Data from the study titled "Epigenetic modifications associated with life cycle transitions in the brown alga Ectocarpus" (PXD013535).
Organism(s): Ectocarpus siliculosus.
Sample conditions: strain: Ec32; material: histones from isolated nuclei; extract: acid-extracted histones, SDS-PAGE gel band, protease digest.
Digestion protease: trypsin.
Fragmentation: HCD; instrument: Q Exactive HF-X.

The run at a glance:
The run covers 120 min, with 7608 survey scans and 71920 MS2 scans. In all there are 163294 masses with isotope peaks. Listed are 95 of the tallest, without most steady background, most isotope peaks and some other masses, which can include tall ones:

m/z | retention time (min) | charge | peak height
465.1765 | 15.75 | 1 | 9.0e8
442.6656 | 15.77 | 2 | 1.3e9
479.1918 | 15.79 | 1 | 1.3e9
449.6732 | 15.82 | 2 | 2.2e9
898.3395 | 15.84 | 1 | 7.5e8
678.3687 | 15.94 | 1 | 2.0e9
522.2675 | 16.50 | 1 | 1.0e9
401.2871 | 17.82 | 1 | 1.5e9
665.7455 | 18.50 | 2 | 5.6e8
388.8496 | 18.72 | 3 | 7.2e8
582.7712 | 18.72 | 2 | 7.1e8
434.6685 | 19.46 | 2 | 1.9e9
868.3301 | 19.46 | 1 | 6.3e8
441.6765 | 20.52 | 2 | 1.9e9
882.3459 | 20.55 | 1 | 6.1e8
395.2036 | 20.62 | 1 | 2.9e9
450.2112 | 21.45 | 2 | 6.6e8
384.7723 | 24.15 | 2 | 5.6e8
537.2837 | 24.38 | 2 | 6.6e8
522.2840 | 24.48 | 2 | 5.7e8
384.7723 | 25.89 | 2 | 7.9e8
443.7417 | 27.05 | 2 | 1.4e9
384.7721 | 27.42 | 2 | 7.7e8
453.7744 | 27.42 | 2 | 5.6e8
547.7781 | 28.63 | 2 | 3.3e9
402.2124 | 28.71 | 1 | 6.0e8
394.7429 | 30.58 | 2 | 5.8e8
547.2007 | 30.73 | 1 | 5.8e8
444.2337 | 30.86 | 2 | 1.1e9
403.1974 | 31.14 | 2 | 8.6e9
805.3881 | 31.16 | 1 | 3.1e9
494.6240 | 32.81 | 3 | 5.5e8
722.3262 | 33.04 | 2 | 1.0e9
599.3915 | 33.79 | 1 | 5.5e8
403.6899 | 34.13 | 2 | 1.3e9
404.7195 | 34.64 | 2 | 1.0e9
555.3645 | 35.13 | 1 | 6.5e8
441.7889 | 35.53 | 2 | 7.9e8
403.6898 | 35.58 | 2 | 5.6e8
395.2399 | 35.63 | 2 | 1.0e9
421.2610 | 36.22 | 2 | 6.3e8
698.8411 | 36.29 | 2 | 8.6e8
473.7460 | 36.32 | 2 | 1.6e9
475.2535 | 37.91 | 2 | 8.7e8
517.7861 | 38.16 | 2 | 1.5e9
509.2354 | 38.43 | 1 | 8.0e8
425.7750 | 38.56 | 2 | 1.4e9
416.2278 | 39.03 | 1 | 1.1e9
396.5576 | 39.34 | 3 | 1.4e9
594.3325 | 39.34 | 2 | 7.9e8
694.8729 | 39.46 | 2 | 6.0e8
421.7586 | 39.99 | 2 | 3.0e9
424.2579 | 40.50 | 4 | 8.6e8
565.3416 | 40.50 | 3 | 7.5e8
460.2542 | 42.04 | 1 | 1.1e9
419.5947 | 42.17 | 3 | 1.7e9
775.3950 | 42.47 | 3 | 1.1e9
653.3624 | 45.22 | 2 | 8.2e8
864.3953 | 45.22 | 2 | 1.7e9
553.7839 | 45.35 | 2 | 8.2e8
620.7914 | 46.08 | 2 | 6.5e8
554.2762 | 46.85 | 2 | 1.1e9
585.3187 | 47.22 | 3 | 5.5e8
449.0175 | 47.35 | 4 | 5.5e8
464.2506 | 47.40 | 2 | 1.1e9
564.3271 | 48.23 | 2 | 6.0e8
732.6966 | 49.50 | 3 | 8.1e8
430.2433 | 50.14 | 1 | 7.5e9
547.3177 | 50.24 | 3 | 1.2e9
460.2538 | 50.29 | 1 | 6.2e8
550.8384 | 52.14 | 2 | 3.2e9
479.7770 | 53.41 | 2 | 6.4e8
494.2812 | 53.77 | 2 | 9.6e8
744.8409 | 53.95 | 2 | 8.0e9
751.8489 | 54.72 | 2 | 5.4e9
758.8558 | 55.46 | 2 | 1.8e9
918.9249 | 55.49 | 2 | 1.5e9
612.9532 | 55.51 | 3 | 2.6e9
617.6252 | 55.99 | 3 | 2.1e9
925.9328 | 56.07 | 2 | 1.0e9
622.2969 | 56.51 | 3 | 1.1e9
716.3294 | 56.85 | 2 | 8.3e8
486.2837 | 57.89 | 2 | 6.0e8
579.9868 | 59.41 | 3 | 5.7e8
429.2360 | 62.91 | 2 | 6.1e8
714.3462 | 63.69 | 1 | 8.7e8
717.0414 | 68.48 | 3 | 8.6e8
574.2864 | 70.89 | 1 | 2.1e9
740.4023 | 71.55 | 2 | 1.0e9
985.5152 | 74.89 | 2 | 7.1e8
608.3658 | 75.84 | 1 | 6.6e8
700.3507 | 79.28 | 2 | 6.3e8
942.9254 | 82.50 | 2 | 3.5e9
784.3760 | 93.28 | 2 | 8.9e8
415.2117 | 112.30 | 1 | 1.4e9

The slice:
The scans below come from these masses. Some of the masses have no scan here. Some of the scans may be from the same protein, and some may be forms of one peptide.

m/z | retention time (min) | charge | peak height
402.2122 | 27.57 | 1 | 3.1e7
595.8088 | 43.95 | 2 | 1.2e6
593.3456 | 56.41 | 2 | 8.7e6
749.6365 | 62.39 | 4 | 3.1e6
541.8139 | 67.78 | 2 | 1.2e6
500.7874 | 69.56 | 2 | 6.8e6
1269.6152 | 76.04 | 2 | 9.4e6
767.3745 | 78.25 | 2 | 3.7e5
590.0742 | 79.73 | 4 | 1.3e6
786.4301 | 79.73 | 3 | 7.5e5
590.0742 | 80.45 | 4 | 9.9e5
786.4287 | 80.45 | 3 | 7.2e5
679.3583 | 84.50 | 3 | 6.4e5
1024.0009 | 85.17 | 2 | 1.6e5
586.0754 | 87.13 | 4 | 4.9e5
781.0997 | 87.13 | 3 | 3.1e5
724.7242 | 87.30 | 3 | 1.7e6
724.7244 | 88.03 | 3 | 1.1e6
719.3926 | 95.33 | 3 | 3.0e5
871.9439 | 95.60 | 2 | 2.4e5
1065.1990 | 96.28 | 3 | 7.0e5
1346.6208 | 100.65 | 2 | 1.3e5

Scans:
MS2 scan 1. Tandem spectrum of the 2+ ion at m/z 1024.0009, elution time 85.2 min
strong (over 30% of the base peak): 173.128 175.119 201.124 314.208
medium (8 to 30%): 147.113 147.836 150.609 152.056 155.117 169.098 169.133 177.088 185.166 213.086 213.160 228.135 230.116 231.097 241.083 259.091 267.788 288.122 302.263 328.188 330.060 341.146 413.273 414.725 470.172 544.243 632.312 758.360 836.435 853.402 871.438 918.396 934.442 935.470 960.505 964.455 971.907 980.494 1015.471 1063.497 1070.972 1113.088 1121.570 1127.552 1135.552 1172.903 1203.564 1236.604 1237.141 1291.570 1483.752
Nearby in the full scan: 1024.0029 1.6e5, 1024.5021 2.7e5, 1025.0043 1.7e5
Match: TVLVDEVDIEKELEEESA (prob. 0.90)
Protein: VOC domain-containing protein (Esi_0215_0009, D7FRI2)
Annotated peaks: {"a2": 173.128, "y2": 177.088, "b2": 201.124, "y3-H2O": 288.122, "b3": 314.208, "internal-LVD": 328.188, "b4": 413.273, "b8": 871.438, "y8": 934.442, "y17-H2O^2": 964.455, "p-NH3^2": 1015.471, "y9": 1063.497, "y11": 1291.570}

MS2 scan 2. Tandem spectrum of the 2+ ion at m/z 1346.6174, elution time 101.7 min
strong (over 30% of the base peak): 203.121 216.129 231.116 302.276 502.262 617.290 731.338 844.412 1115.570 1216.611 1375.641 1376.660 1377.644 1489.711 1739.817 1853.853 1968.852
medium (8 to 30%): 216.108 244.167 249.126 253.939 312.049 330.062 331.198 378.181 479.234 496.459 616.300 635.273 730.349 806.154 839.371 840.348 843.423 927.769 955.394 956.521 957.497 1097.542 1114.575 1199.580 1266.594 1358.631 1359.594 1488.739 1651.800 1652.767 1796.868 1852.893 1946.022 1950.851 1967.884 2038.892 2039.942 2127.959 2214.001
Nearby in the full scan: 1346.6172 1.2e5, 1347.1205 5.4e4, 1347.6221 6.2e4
Match: unassigned

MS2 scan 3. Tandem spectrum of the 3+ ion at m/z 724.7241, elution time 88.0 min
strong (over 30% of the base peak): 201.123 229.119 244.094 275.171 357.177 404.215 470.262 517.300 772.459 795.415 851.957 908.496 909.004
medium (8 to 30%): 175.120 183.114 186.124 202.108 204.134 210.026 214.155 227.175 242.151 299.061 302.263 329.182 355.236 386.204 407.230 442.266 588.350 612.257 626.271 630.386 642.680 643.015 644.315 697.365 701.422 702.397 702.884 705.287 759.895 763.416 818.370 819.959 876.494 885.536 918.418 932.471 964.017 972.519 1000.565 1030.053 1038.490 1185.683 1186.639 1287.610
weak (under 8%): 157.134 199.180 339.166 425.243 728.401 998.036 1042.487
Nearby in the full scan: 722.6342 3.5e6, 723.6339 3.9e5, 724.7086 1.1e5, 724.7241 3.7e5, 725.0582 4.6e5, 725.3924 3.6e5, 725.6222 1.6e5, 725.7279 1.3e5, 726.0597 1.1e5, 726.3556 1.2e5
Match: LDQLIADM[Oxidation]AGKDIAALIEAGK (prob. 0.99)
Protein: 60S acidic ribosomal protein P2 (Esi_0080_0071, D7G7B6)
Annotated peaks: {"y2-H2O": 186.124, "internal-LI-CO": 199.180, "a2": 201.123, "y2": 204.134, "internal-QL-CO": 214.155, "internal-LI": 227.175, "b2": 229.119, "internal-QL": 242.151, "internal-DQ": 244.094, "y3": 275.171, "a3": 329.182, "b3-H2O": 339.166, "internal-QLI": 355.236, "b3": 357.177, "y4-H2O": 386.204, "y4": 404.215, "a4": 442.266, "b4": 470.262, "y5": 517.300, "y6": 630.386, "b12^2": 644.315, "y7": 701.422, "y15^2": 759.895, "y16-CH4SO^2": 763.416, "y8": 772.459, "y16^2": 795.415, "y17-CH4SO^2": 819.959, "y17^2": 851.957, "y18-CH4SO^2": 876.494, "y9": 885.536, "y18^2": 908.496, "y18^2+i": 909.004, "y19-NH3^2": 964.017, "y19^2": 972.519, "y20-CH4SO^2": 998.036, "y10": 1000.565, "y20^2": 1030.053, "y12": 1185.683, "b12": 1287.610}

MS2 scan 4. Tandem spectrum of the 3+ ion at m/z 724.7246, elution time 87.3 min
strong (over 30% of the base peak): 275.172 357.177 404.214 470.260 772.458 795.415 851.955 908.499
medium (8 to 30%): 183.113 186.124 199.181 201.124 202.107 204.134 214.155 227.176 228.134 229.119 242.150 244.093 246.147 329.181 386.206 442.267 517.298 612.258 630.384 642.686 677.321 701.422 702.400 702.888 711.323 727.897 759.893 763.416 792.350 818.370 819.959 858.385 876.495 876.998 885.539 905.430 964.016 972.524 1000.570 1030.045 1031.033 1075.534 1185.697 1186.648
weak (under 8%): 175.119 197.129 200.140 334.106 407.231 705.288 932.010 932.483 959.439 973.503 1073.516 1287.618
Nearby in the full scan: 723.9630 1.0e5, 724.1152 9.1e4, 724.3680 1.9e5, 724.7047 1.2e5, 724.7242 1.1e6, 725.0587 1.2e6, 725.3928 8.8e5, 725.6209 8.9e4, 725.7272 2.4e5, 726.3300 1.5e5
Same precursor as scan 3. Recurring here: scan 3's y10, y12, y15^2, y16^2, y17^2, y18^2, y19^2 and y20^2.
Match: LDQLIADM[Oxidation]AGKDIAALIEAGK (prob. 0.99)
Protein: 60S acidic ribosomal protein P2 (Esi_0080_0071, D7G7B6)
Annotated peaks: {"y2-H2O": 186.124, "internal-LI-CO": 199.181, "a2": 201.124, "y2": 204.134, "internal-QL-CO": 214.155, "internal-LI": 227.176, "b2": 229.119, "internal-QL": 242.150, "internal-DQ": 244.093, "y3": 275.172, "a3": 329.181, "internal-ADM[Oxidation]": 334.106, "b3": 357.177, "y4-H2O": 386.206, "y4": 404.214, "a4": 442.267, "b4": 470.260, "y5": 517.298, "y6": 630.384, "y7": 701.422, "y15-CH4SO^2": 727.897, "y15^2": 759.893, "y16-CH4SO^2": 763.416, "y8": 772.458, "y16^2": 795.415, "y17-CH4SO^2": 819.959, "y17^2": 851.955, "y18-CH4SO^2": 876.495, "y18-CH4SO^2+i": 876.998, "y9": 885.539, "y18^2": 908.499, "y19-NH3^2": 964.016, "y19^2": 972.524, "y10": 1000.570, "y20^2": 1030.045, "y12": 1185.697, "b12": 1287.618}

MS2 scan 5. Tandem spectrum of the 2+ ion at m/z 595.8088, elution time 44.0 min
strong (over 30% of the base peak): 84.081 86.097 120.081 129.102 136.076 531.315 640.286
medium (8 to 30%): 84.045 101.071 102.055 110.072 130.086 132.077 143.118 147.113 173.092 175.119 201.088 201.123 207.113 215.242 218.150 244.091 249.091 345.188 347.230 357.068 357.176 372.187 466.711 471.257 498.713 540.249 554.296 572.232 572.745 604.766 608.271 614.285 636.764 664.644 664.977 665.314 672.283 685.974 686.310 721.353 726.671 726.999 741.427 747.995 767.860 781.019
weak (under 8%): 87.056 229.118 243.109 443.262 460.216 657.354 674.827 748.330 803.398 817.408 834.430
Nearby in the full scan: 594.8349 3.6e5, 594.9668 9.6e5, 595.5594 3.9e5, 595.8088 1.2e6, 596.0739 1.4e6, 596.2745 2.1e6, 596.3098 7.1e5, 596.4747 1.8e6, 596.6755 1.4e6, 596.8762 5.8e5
Match: LDQLIADM[Oxidation]AGK (prob. 0.99)
Protein: 60S acidic ribosomal protein P2 (Esi_0080_0071, D7G7B6)
Annotated peaks: {"immonium Q-NH3": 84.045, "immonium K-NH3": 84.081, "immonium L/I": 86.097, "immonium Q": 101.071, "y1-H2O": 129.102, "y1-NH3": 130.086, "y1": 147.113, "a2": 201.123, "b2": 229.118, "b3": 357.176, "y6": 608.271, "y7-CH4SO": 657.354, "y7": 721.353, "y8-NH3": 817.408, "y8": 834.430}

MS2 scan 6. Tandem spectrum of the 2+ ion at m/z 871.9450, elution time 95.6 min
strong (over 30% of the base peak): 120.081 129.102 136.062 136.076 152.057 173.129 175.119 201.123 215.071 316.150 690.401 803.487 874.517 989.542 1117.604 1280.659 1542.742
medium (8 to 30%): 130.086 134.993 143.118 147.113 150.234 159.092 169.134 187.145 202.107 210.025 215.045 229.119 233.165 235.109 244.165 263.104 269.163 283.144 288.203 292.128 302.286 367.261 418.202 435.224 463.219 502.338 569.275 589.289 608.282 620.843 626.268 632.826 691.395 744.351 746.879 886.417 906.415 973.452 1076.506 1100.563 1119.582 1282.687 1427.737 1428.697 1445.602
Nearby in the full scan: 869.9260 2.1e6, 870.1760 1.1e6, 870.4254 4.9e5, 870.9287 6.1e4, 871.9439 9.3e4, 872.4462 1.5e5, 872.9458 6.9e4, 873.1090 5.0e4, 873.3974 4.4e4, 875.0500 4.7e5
Match: SIDFYQDALGMTLLR (prob. 0.99)
Protein: VOC domain-containing protein (Esi_0215_0009, D7FRI2)
Annotated peaks: {"immonium F": 120.081, "immonium Y": 136.076, "a2": 173.129, "y1": 175.119, "b2": 201.123, "internal-ID": 229.119, "internal-DF-CO": 235.109, "internal-DF": 263.104, "y2": 288.203, "internal-YQ": 292.128, "b3": 316.150, "a4": 435.224, "b4": 463.219, "y4": 502.338, "y6": 690.401, "y7": 803.487, "y8": 874.517, "y9": 989.542, "y10-NH3": 1100.563, "y10": 1117.604, "y11": 1280.659, "y12": 1427.737, "y13": 1542.742}

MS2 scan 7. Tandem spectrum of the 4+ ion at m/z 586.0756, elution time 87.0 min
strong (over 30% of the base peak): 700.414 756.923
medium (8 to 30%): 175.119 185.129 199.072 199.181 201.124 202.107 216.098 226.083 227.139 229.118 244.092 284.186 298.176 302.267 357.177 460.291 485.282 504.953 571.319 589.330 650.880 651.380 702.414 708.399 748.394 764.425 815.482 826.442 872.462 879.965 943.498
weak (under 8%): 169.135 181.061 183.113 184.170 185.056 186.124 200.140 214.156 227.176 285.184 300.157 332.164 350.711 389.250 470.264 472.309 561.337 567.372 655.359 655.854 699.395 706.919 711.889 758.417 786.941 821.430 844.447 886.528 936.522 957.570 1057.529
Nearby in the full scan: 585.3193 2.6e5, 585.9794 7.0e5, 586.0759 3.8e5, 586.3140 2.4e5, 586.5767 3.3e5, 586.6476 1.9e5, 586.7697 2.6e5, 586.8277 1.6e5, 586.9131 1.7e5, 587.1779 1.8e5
Against scan 4, this peptide measures about 169.12 Da heavier. The peaks in common include that scan's b2, b3 and b4. Shifted by that mass, divided by the ion's charge: that scan's y15^2 to 844.447 (y17^2 here), y16^2 to 879.965 (y18^2 here), y17^2 to 936.522 (y19^2 here).
Match: LDQLIADMAGKDIAALIEAGKGK (prob. 0.99)
Protein: 60S acidic ribosomal protein P2 (Esi_0080_0071, D7G7B6)
Annotated peaks: {"y2-H2O": 186.124, "a2": 201.124, "b2": 229.118, "internal-IAD": 300.157, "b3": 357.177, "y4": 389.250, "y5": 460.291, "b4": 470.264, "y6-H2O": 571.319, "y6": 589.330, "y7": 702.414, "y16^2": 786.941, "y17^2": 844.447, "y18^2": 879.965, "y9": 886.528, "y19^2": 936.522, "y10": 957.570}

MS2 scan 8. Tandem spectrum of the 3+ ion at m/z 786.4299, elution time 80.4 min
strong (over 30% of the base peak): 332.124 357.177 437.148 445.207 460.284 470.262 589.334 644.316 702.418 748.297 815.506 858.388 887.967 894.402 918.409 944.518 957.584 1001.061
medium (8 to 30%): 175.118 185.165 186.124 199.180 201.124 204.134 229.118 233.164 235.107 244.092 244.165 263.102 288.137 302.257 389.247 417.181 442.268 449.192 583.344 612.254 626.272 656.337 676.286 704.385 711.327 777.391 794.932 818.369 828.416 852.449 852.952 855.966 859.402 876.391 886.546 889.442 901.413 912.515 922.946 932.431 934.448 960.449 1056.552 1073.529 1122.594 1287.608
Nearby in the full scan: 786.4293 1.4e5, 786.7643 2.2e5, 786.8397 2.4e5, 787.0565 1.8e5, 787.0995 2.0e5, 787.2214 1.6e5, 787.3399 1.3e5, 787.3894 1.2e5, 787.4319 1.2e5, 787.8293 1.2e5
Compared with scan 7, the neutral mass is about 15.99 Da heavier. The peaks in common include scan 7's b3, b4, y4, y5, y6, y7, y9 and y10. Moved by the same mass, divided by the ion's charge: that scan's y16^2 to 794.932, y17^2 to 852.449, y18^2 to 887.967, y19^2 to 944.518.
Match: LDQLIADM[Oxidation]AGKDIAALIEAGKGK (prob. 0.99)
Protein: 60S acidic ribosomal protein P2 (Esi_0080_0071, D7G7B6)
Annotated peaks: {"y2-H2O": 186.124, "a2": 201.124, "y2": 204.134, "b2": 229.118, "internal-DQ": 244.092, "b3": 357.177, "y4": 389.247, "a4": 442.268, "y5": 460.284, "b4": 470.262, "b5": 583.344, "y6": 589.334, "b12^2": 644.316, "y7": 702.418, "y16^2": 794.932, "y8": 815.506, "y17^2": 852.449, "y17^2+i": 852.952, "y9": 886.546, "y18^2": 887.967, "y19-CH4SO^2": 912.515, "y19^2": 944.518, "y10": 957.584, "y20^2": 1001.061, "y21-NH3^2": 1056.552, "y22^2": 1122.594, "b12": 1287.608}

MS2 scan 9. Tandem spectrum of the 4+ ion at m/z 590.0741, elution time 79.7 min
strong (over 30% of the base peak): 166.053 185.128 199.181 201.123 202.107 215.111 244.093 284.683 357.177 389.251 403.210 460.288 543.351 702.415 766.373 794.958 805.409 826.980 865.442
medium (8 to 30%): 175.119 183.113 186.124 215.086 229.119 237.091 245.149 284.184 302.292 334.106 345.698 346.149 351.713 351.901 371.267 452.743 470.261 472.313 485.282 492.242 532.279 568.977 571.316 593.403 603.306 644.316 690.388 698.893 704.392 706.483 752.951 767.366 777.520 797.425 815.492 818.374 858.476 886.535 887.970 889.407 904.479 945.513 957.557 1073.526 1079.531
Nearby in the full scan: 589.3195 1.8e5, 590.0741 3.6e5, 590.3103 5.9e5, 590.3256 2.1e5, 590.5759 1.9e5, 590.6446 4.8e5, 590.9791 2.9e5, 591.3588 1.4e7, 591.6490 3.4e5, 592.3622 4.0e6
The same neutral mass as scan 8, at another charge. Recurring here: scan 8's b4, b12^2, y4, y5, y7, y8, y9 and y18^2.
Match: LDQLIADM[Oxidation]AGKDIAALIEAGKGK (prob. 0.99)
Protein: 60S acidic ribosomal protein P2 (Esi_0080_0071, D7G7B6)
Annotated peaks: {"y2-H2O": 186.124, "a2": 201.123, "b2": 229.119, "internal-ADM[Oxidation]": 334.106, "y7^2": 351.713, "b3": 357.177, "y4": 389.251, "y5": 460.288, "b4": 470.261, "y6-H2O": 571.316, "b12^2": 644.316, "y7": 702.415, "y8": 815.492, "y9": 886.535, "y18^2": 887.970}

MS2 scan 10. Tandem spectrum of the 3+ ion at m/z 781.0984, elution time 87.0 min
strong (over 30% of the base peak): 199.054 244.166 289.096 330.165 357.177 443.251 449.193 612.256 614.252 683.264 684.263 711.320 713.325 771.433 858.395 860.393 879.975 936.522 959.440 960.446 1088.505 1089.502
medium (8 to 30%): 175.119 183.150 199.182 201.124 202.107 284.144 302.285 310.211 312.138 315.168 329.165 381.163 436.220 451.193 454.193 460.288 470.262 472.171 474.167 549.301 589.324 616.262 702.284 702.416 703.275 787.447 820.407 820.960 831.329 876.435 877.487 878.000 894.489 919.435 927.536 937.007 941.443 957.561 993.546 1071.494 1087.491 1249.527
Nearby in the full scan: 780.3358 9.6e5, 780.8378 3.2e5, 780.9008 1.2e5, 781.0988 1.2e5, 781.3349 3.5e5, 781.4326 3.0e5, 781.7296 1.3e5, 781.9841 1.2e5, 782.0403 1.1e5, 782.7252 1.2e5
The same neutral mass as scan 7, in a different charge state and at about the same time. Recurring here: scan 7's b3, b4, y5, y7, y18^2 and y19^2.
Match: LDQLIADMAGKDIAALIEAGKGK (prob. 0.90)
Protein: 60S acidic ribosomal protein P2 (Esi_0080_0071, D7G7B6)
Annotated peaks: {"a2": 201.124, "b3": 357.177, "y5": 460.288, "b4": 470.262, "y7": 702.416, "y18^2": 879.975, "y19^2": 936.522}

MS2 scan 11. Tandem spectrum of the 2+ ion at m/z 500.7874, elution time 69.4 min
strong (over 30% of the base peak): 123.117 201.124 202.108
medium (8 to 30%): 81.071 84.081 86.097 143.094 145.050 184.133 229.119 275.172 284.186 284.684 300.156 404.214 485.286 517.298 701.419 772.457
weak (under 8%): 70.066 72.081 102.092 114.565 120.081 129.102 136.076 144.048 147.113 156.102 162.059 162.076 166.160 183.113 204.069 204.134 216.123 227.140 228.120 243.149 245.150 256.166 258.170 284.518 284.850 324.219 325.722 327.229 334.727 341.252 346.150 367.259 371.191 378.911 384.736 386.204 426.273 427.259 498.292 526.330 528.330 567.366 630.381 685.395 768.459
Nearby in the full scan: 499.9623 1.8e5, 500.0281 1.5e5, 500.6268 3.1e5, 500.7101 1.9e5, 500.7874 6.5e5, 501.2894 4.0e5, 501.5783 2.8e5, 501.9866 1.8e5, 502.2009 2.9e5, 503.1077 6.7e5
Relative to scan 3, this peptide measures about 1171.59 Da lighter. Recurring here: that scan's y2, y3, y4, y5, y6, y7 and y8.
Match: DIAALIEAGK (prob. 0.99)
Protein: 60S acidic ribosomal protein P2 (Esi_0080_0071, D7G7B6)
Annotated peaks: {"immonium K-NH3": 84.081, "immonium L/I": 86.097, "y1-H2O": 129.102, "y1": 147.113, "a2": 201.124, "y2": 204.134, "b2": 229.119, "internal-IAA": 256.166, "y3": 275.172, "b3": 300.156, "b4": 371.191, "y4-H2O": 386.204, "y4": 404.214, "internal-ALIE": 427.259, "y5": 517.298, "y6": 630.381, "y7": 701.419, "y8": 772.457}

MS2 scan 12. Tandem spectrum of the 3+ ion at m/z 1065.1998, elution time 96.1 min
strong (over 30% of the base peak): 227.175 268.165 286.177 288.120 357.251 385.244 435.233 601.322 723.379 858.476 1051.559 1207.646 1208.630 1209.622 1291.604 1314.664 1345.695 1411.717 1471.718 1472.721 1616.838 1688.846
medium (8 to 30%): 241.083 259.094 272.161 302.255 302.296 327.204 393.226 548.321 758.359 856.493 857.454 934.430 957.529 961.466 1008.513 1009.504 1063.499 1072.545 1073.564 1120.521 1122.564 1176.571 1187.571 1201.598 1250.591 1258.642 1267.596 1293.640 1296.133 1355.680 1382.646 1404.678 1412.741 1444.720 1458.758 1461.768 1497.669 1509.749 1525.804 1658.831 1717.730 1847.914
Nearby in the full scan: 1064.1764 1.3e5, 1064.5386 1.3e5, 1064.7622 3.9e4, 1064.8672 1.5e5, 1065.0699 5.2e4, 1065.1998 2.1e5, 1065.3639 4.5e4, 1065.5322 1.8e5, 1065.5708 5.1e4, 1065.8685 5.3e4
Match: ITAVTDPDGFKTVLVDEVDIEKELEEESA with an M+2 precursor (prob. 0.90)
Protein: VOC domain-containing protein (Esi_0215_0009, D7FRI2)
Annotated peaks: {"b3-H2O": 268.165, "internal-TAV": 272.161, "b3": 286.177, "y3-H2O": 288.120, "a4": 357.251, "b4": 385.244, "b6": 601.322, "y8": 934.430, "b19^2": 1008.513, "y9": 1063.499, "y10": 1176.571, "y11": 1291.604, "y23^2": 1296.133, "b24^2": 1314.664, "b13": 1345.695, "y26-H2O^2": 1444.720, "b14": 1458.758}

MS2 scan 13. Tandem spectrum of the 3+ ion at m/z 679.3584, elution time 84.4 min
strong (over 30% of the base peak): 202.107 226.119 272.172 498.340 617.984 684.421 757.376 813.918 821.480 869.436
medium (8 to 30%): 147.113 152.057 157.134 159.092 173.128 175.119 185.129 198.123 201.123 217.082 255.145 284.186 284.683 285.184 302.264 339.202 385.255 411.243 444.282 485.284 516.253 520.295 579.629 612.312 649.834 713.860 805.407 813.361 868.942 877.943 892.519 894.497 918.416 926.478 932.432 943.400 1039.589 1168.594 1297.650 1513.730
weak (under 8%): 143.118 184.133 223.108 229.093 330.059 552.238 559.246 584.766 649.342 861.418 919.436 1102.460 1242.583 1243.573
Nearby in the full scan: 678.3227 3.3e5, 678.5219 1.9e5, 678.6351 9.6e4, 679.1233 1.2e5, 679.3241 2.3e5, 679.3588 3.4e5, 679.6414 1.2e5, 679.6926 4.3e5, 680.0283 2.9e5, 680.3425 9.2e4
Match: LAPQLSEEEFAHWLLPR (prob. 0.99)
Protein: Glycylpeptide N-tetradecanoyltransferase (Esi_0124_0017, D7FIW9)
Annotated peaks: {"a2": 157.134, "immonium W": 159.092, "internal-LS-CO": 173.128, "y1": 175.119, "b2": 185.129, "internal-PQ-CO": 198.123, "internal-LS": 201.123, "internal-SE": 217.082, "internal-PQ": 226.119, "y2-NH3": 255.145, "y2": 272.172, "internal-PQL": 339.202, "y3": 385.255, "y6^2": 411.243, "y4": 498.340, "y8^2": 520.295, "y15^3": 617.984, "y10^2": 649.342, "y5": 684.421, "y11^2": 713.860, "y12^2": 757.376, "y13-NH3^2": 805.407, "y13^2": 813.918, "y6": 821.480, "y14-H2O^2": 868.942, "y14-NH3^2": 869.436, "y14^2": 877.943, "y7": 892.519, "y15^2": 926.478, "y8": 1039.589}

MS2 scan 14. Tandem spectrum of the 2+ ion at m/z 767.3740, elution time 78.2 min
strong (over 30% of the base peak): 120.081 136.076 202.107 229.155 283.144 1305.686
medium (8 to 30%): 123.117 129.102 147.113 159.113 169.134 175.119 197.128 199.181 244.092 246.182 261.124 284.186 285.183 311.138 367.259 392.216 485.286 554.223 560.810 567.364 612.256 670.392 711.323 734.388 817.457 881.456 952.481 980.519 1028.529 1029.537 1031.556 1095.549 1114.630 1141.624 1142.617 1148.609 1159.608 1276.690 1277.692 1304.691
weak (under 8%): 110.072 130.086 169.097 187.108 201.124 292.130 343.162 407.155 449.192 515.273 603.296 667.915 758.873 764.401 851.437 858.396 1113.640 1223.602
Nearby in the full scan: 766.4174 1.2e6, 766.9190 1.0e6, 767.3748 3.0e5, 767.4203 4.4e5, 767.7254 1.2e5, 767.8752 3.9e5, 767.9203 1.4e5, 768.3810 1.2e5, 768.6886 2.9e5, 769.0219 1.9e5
Match: FYQDVFGM[Oxidation]ELLR (prob. 0.99)
Protein: VOC domain-containing protein (Esi_0215_0009, D7FRI2)
Annotated peaks: {"immonium F": 120.081, "immonium Y": 136.076, "y1": 175.119, "a2": 283.144, "b2": 311.138, "internal-QDV": 343.162, "internal-YQD": 407.155, "b4": 554.223, "y10-H2O^2": 603.296, "y6-CH4SO": 670.392, "y6": 734.388, "p-NH3^2": 758.873, "y7-CH4SO": 817.457, "y7": 881.456, "y8": 980.519, "y9-CH4SO": 1031.556, "y9": 1095.549, "y10-CH4SO": 1159.608, "y10": 1223.602}

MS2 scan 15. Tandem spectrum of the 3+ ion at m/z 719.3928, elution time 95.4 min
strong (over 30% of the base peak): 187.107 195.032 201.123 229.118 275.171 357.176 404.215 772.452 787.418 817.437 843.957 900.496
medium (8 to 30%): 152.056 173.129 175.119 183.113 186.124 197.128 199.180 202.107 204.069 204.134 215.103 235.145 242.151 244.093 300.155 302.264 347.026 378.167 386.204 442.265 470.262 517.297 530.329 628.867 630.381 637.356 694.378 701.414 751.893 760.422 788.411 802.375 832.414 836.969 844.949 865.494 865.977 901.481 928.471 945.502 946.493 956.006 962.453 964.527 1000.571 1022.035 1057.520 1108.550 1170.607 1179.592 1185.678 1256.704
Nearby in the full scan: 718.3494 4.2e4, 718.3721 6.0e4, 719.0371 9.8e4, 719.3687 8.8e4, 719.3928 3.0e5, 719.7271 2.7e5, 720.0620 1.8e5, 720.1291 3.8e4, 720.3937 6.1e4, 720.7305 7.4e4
Against scan 3, this peptide measures about 15.99 Da lighter. Recurring here: scan 3's y3, y4, y5, y6, y7, y8, y10 and y12. Moved by the same mass, divided by the ion's charge: scan 3's y15^2 to 751.893, y16^2 to 787.418, y17^2 to 843.957, y18^2 to 900.496, y19^2 to 964.527.
Match: LDQLIADMAGKDIAALIEAGK (prob. 0.99)
Protein: 60S acidic ribosomal protein P2 (Esi_0080_0071, D7G7B6)
Annotated peaks: {"y2-H2O": 186.124, "y2-NH3": 187.107, "a2": 201.123, "y2": 204.134, "b2": 229.118, "internal-QL": 242.151, "internal-DQ": 244.093, "y3": 275.171, "internal-IAD": 300.155, "b3": 357.176, "y4-H2O": 386.204, "y4": 404.215, "a4": 442.265, "b4": 470.262, "y5": 517.297, "y13^2": 628.867, "y6": 630.381, "b6-NH3": 637.356, "y14^2": 694.378, "y7": 701.414, "y15^2": 751.893, "y8": 772.452, "y16^2": 787.418, "y17^2": 843.957, "y18^2": 900.496, "y19-NH3^2": 956.006, "y19^2": 964.527, "y10": 1000.571, "y20^2": 1022.035, "y12": 1185.678, "y13": 1256.704}
Probable second peptide in the scan: DVYVEGVTLAYQGTELLER/3 at m/z 719.04, with y1 175.119, b2 215.103, b3 378.167, y4 530.329, y6 760.422, y7 817.437, y8 945.502, y10 1179.592

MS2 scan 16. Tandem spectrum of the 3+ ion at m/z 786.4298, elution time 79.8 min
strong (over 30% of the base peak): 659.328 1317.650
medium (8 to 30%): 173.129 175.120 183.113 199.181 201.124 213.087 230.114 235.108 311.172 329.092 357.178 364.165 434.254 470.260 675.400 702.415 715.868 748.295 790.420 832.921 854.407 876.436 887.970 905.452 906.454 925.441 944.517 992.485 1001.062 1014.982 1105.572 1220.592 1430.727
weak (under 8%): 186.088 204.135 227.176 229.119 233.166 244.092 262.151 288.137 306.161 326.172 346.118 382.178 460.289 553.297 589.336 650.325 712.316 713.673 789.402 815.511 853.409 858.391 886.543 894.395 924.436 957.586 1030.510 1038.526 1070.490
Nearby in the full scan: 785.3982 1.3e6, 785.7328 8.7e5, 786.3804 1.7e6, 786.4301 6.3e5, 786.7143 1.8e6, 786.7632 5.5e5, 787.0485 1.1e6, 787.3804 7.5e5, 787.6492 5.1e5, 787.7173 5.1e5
Same neutral mass as scan 9, at another charge and at about the same time. Recurring here: that scan's b2, b3, b4, y5, y7, y8, y9 and y18^2.
Match: LDQLIADM[Oxidation]AGKDIAALIEAGKGK (prob. 0.99)
Protein: 60S acidic ribosomal protein P2 (Esi_0080_0071, D7G7B6)
Annotated peaks: {"a2": 201.124, "y2": 204.135, "b2": 229.119, "b3": 357.178, "y5": 460.289, "b4": 470.260, "y6": 589.336, "y7": 702.415, "y8": 815.511, "y9": 886.543, "y18^2": 887.970, "y19^2": 944.517, "y10": 957.586, "y20^2": 1001.062}

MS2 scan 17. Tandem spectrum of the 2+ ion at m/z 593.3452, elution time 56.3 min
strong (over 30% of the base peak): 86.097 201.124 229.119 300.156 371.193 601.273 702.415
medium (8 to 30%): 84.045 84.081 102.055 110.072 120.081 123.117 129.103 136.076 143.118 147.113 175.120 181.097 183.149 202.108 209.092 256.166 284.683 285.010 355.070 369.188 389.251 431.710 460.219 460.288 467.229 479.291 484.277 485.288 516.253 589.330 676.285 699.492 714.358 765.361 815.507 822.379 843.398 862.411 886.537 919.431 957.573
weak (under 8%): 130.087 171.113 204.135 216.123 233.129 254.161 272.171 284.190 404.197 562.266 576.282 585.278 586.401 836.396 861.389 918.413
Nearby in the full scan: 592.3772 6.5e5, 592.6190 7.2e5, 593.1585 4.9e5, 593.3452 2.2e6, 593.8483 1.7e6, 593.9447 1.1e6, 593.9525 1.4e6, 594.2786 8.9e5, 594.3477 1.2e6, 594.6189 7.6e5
Relative to scan 11, this peptide measures about 185.12 Da heavier. The peaks in common include that scan's b2, b3, b4, y1 and y2. Shifted by that mass: that scan's y3 to 460.288 (y5 here), y4 to 589.330 (y6 here), y5 to 702.415 (y7 here), y6 to 815.507 (y8 here), y7 to 886.537 (y9 here).
Match: DIAALIEAGKGK (prob. 0.99)
Protein: 60S acidic ribosomal protein P2 (Esi_0080_0071, D7G7B6)
Annotated peaks: {"immonium E-H2O": 84.045, "immonium K-NH3": 84.081, "immonium L/I": 86.097, "immonium E": 102.055, "y1-H2O": 129.103, "y1-NH3": 130.087, "y1": 147.113, "a2": 201.124, "y2": 204.135, "b2": 229.119, "internal-IAA": 256.166, "b3": 300.156, "b4": 371.193, "y4": 389.251, "y5": 460.288, "y10^2": 479.291, "b5": 484.277, "y6": 589.330, "y7": 702.415, "y8": 815.507, "y9": 886.537, "y10": 957.573}

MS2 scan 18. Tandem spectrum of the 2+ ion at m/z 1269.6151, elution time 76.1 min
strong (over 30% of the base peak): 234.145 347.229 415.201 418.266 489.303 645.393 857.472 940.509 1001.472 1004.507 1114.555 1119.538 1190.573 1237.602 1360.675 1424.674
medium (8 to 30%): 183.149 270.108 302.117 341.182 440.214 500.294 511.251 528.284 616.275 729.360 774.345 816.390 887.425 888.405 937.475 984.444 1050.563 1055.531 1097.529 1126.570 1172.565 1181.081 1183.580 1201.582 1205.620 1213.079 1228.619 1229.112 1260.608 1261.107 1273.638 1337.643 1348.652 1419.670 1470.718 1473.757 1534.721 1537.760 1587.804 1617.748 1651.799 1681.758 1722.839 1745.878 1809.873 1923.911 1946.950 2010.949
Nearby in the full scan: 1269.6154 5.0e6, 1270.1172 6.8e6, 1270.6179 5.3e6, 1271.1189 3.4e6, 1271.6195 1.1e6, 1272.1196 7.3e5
Match: no peptide assigned

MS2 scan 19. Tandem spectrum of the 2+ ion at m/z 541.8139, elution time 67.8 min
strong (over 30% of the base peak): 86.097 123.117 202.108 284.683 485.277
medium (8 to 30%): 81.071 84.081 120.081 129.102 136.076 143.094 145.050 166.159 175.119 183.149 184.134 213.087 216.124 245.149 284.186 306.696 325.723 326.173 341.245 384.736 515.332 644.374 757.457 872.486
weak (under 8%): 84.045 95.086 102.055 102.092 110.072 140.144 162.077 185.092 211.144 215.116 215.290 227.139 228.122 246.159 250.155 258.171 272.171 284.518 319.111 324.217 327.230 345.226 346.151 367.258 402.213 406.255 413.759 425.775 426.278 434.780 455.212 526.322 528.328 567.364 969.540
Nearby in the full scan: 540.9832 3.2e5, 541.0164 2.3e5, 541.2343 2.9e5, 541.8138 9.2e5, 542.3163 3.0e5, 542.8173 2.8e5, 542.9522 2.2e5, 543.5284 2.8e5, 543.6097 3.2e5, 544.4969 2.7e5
Match: LPDLEGIVAR (prob. 0.99)
Protein: VOC domain-containing protein (Esi_0215_0009, D7FRI2)
Annotated peaks: {"immonium E-H2O": 84.045, "immonium L/I": 86.097, "immonium E": 102.055, "y1": 175.119, "a2": 183.149, "b2": 211.144, "y2": 246.159, "y5^2": 258.171, "b3": 326.173, "y3": 345.226, "internal-PDLE": 455.212, "y9^2": 485.277, "y5": 515.332, "y6": 644.374, "y7": 757.457, "y8": 872.486, "y9": 969.540}

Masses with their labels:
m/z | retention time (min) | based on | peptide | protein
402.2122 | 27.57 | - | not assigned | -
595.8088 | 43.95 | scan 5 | LDQLIADM[Oxidation]AGK | 60S acidic ribosomal protein P2 (D7G7B6)
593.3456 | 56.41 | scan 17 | DIAALIEAGKGK | 60S acidic ribosomal protein P2 (D7G7B6)
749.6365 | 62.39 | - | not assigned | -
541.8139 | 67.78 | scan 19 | LPDLEGIVAR | VOC domain-containing protein (D7FRI2)
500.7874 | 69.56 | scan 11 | DIAALIEAGK | 60S acidic ribosomal protein P2 (D7G7B6)
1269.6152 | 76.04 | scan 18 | not assigned | -
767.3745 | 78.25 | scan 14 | FYQDVFGM[Oxidation]ELLR | VOC domain-containing protein (D7FRI2)
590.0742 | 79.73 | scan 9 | LDQLIADM[Oxidation]AGKDIAALIEAGKGK | 60S acidic ribosomal protein P2 (D7G7B6)
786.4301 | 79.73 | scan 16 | LDQLIADM[Oxidation]AGKDIAALIEAGKGK | 60S acidic ribosomal protein P2 (D7G7B6)
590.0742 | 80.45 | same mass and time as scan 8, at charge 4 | LDQLIADM[Oxidation]AGKDIAALIEAGKGK | 60S acidic ribosomal protein P2 (D7G7B6)
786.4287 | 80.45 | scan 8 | LDQLIADM[Oxidation]AGKDIAALIEAGKGK | 60S acidic ribosomal protein P2 (D7G7B6)
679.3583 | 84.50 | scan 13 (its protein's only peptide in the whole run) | LAPQLSEEEFAHWLLPR | Glycylpeptide N-tetradecanoyltransferase (D7FIW9) (rests on one peptide)
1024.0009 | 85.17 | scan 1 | TVLVDEVDIEKELEEESA | VOC domain-containing protein (D7FRI2)
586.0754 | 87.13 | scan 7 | LDQLIADMAGKDIAALIEAGKGK | 60S acidic ribosomal protein P2 (D7G7B6)
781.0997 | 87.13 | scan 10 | LDQLIADMAGKDIAALIEAGKGK | 60S acidic ribosomal protein P2 (D7G7B6)
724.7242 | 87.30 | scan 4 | LDQLIADM[Oxidation]AGKDIAALIEAGK | 60S acidic ribosomal protein P2 (D7G7B6)
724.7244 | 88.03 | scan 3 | LDQLIADM[Oxidation]AGKDIAALIEAGK | 60S acidic ribosomal protein P2 (D7G7B6)
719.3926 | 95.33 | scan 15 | LDQLIADMAGKDIAALIEAGK | 60S acidic ribosomal protein P2 (D7G7B6)
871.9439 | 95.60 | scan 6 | SIDFYQDALGMTLLR | VOC domain-containing protein (D7FRI2)
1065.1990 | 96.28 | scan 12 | ITAVTDPDGFKTVLVDEVDIEKELEEESA with an M+2 precursor | VOC domain-containing protein (D7FRI2)
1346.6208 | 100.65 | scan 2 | not assigned | -

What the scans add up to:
- Scans 1, 6, 12, 14 and 19: 5 peptides of VOC domain-containing protein (Esi_0215_0009, D7FRI2). These scans cover residues 109-120, 171-180, 251-265 and 346-374 of its 374 residues.
- Scans 3, 4, 5, 7, 8, 9, 10, 11, 15, 16 and 17: 5 peptides of 60S acidic ribosomal protein P2 (Esi_0080_0071, D7G7B6). These scans cover residues 32-54 of its 110 residues.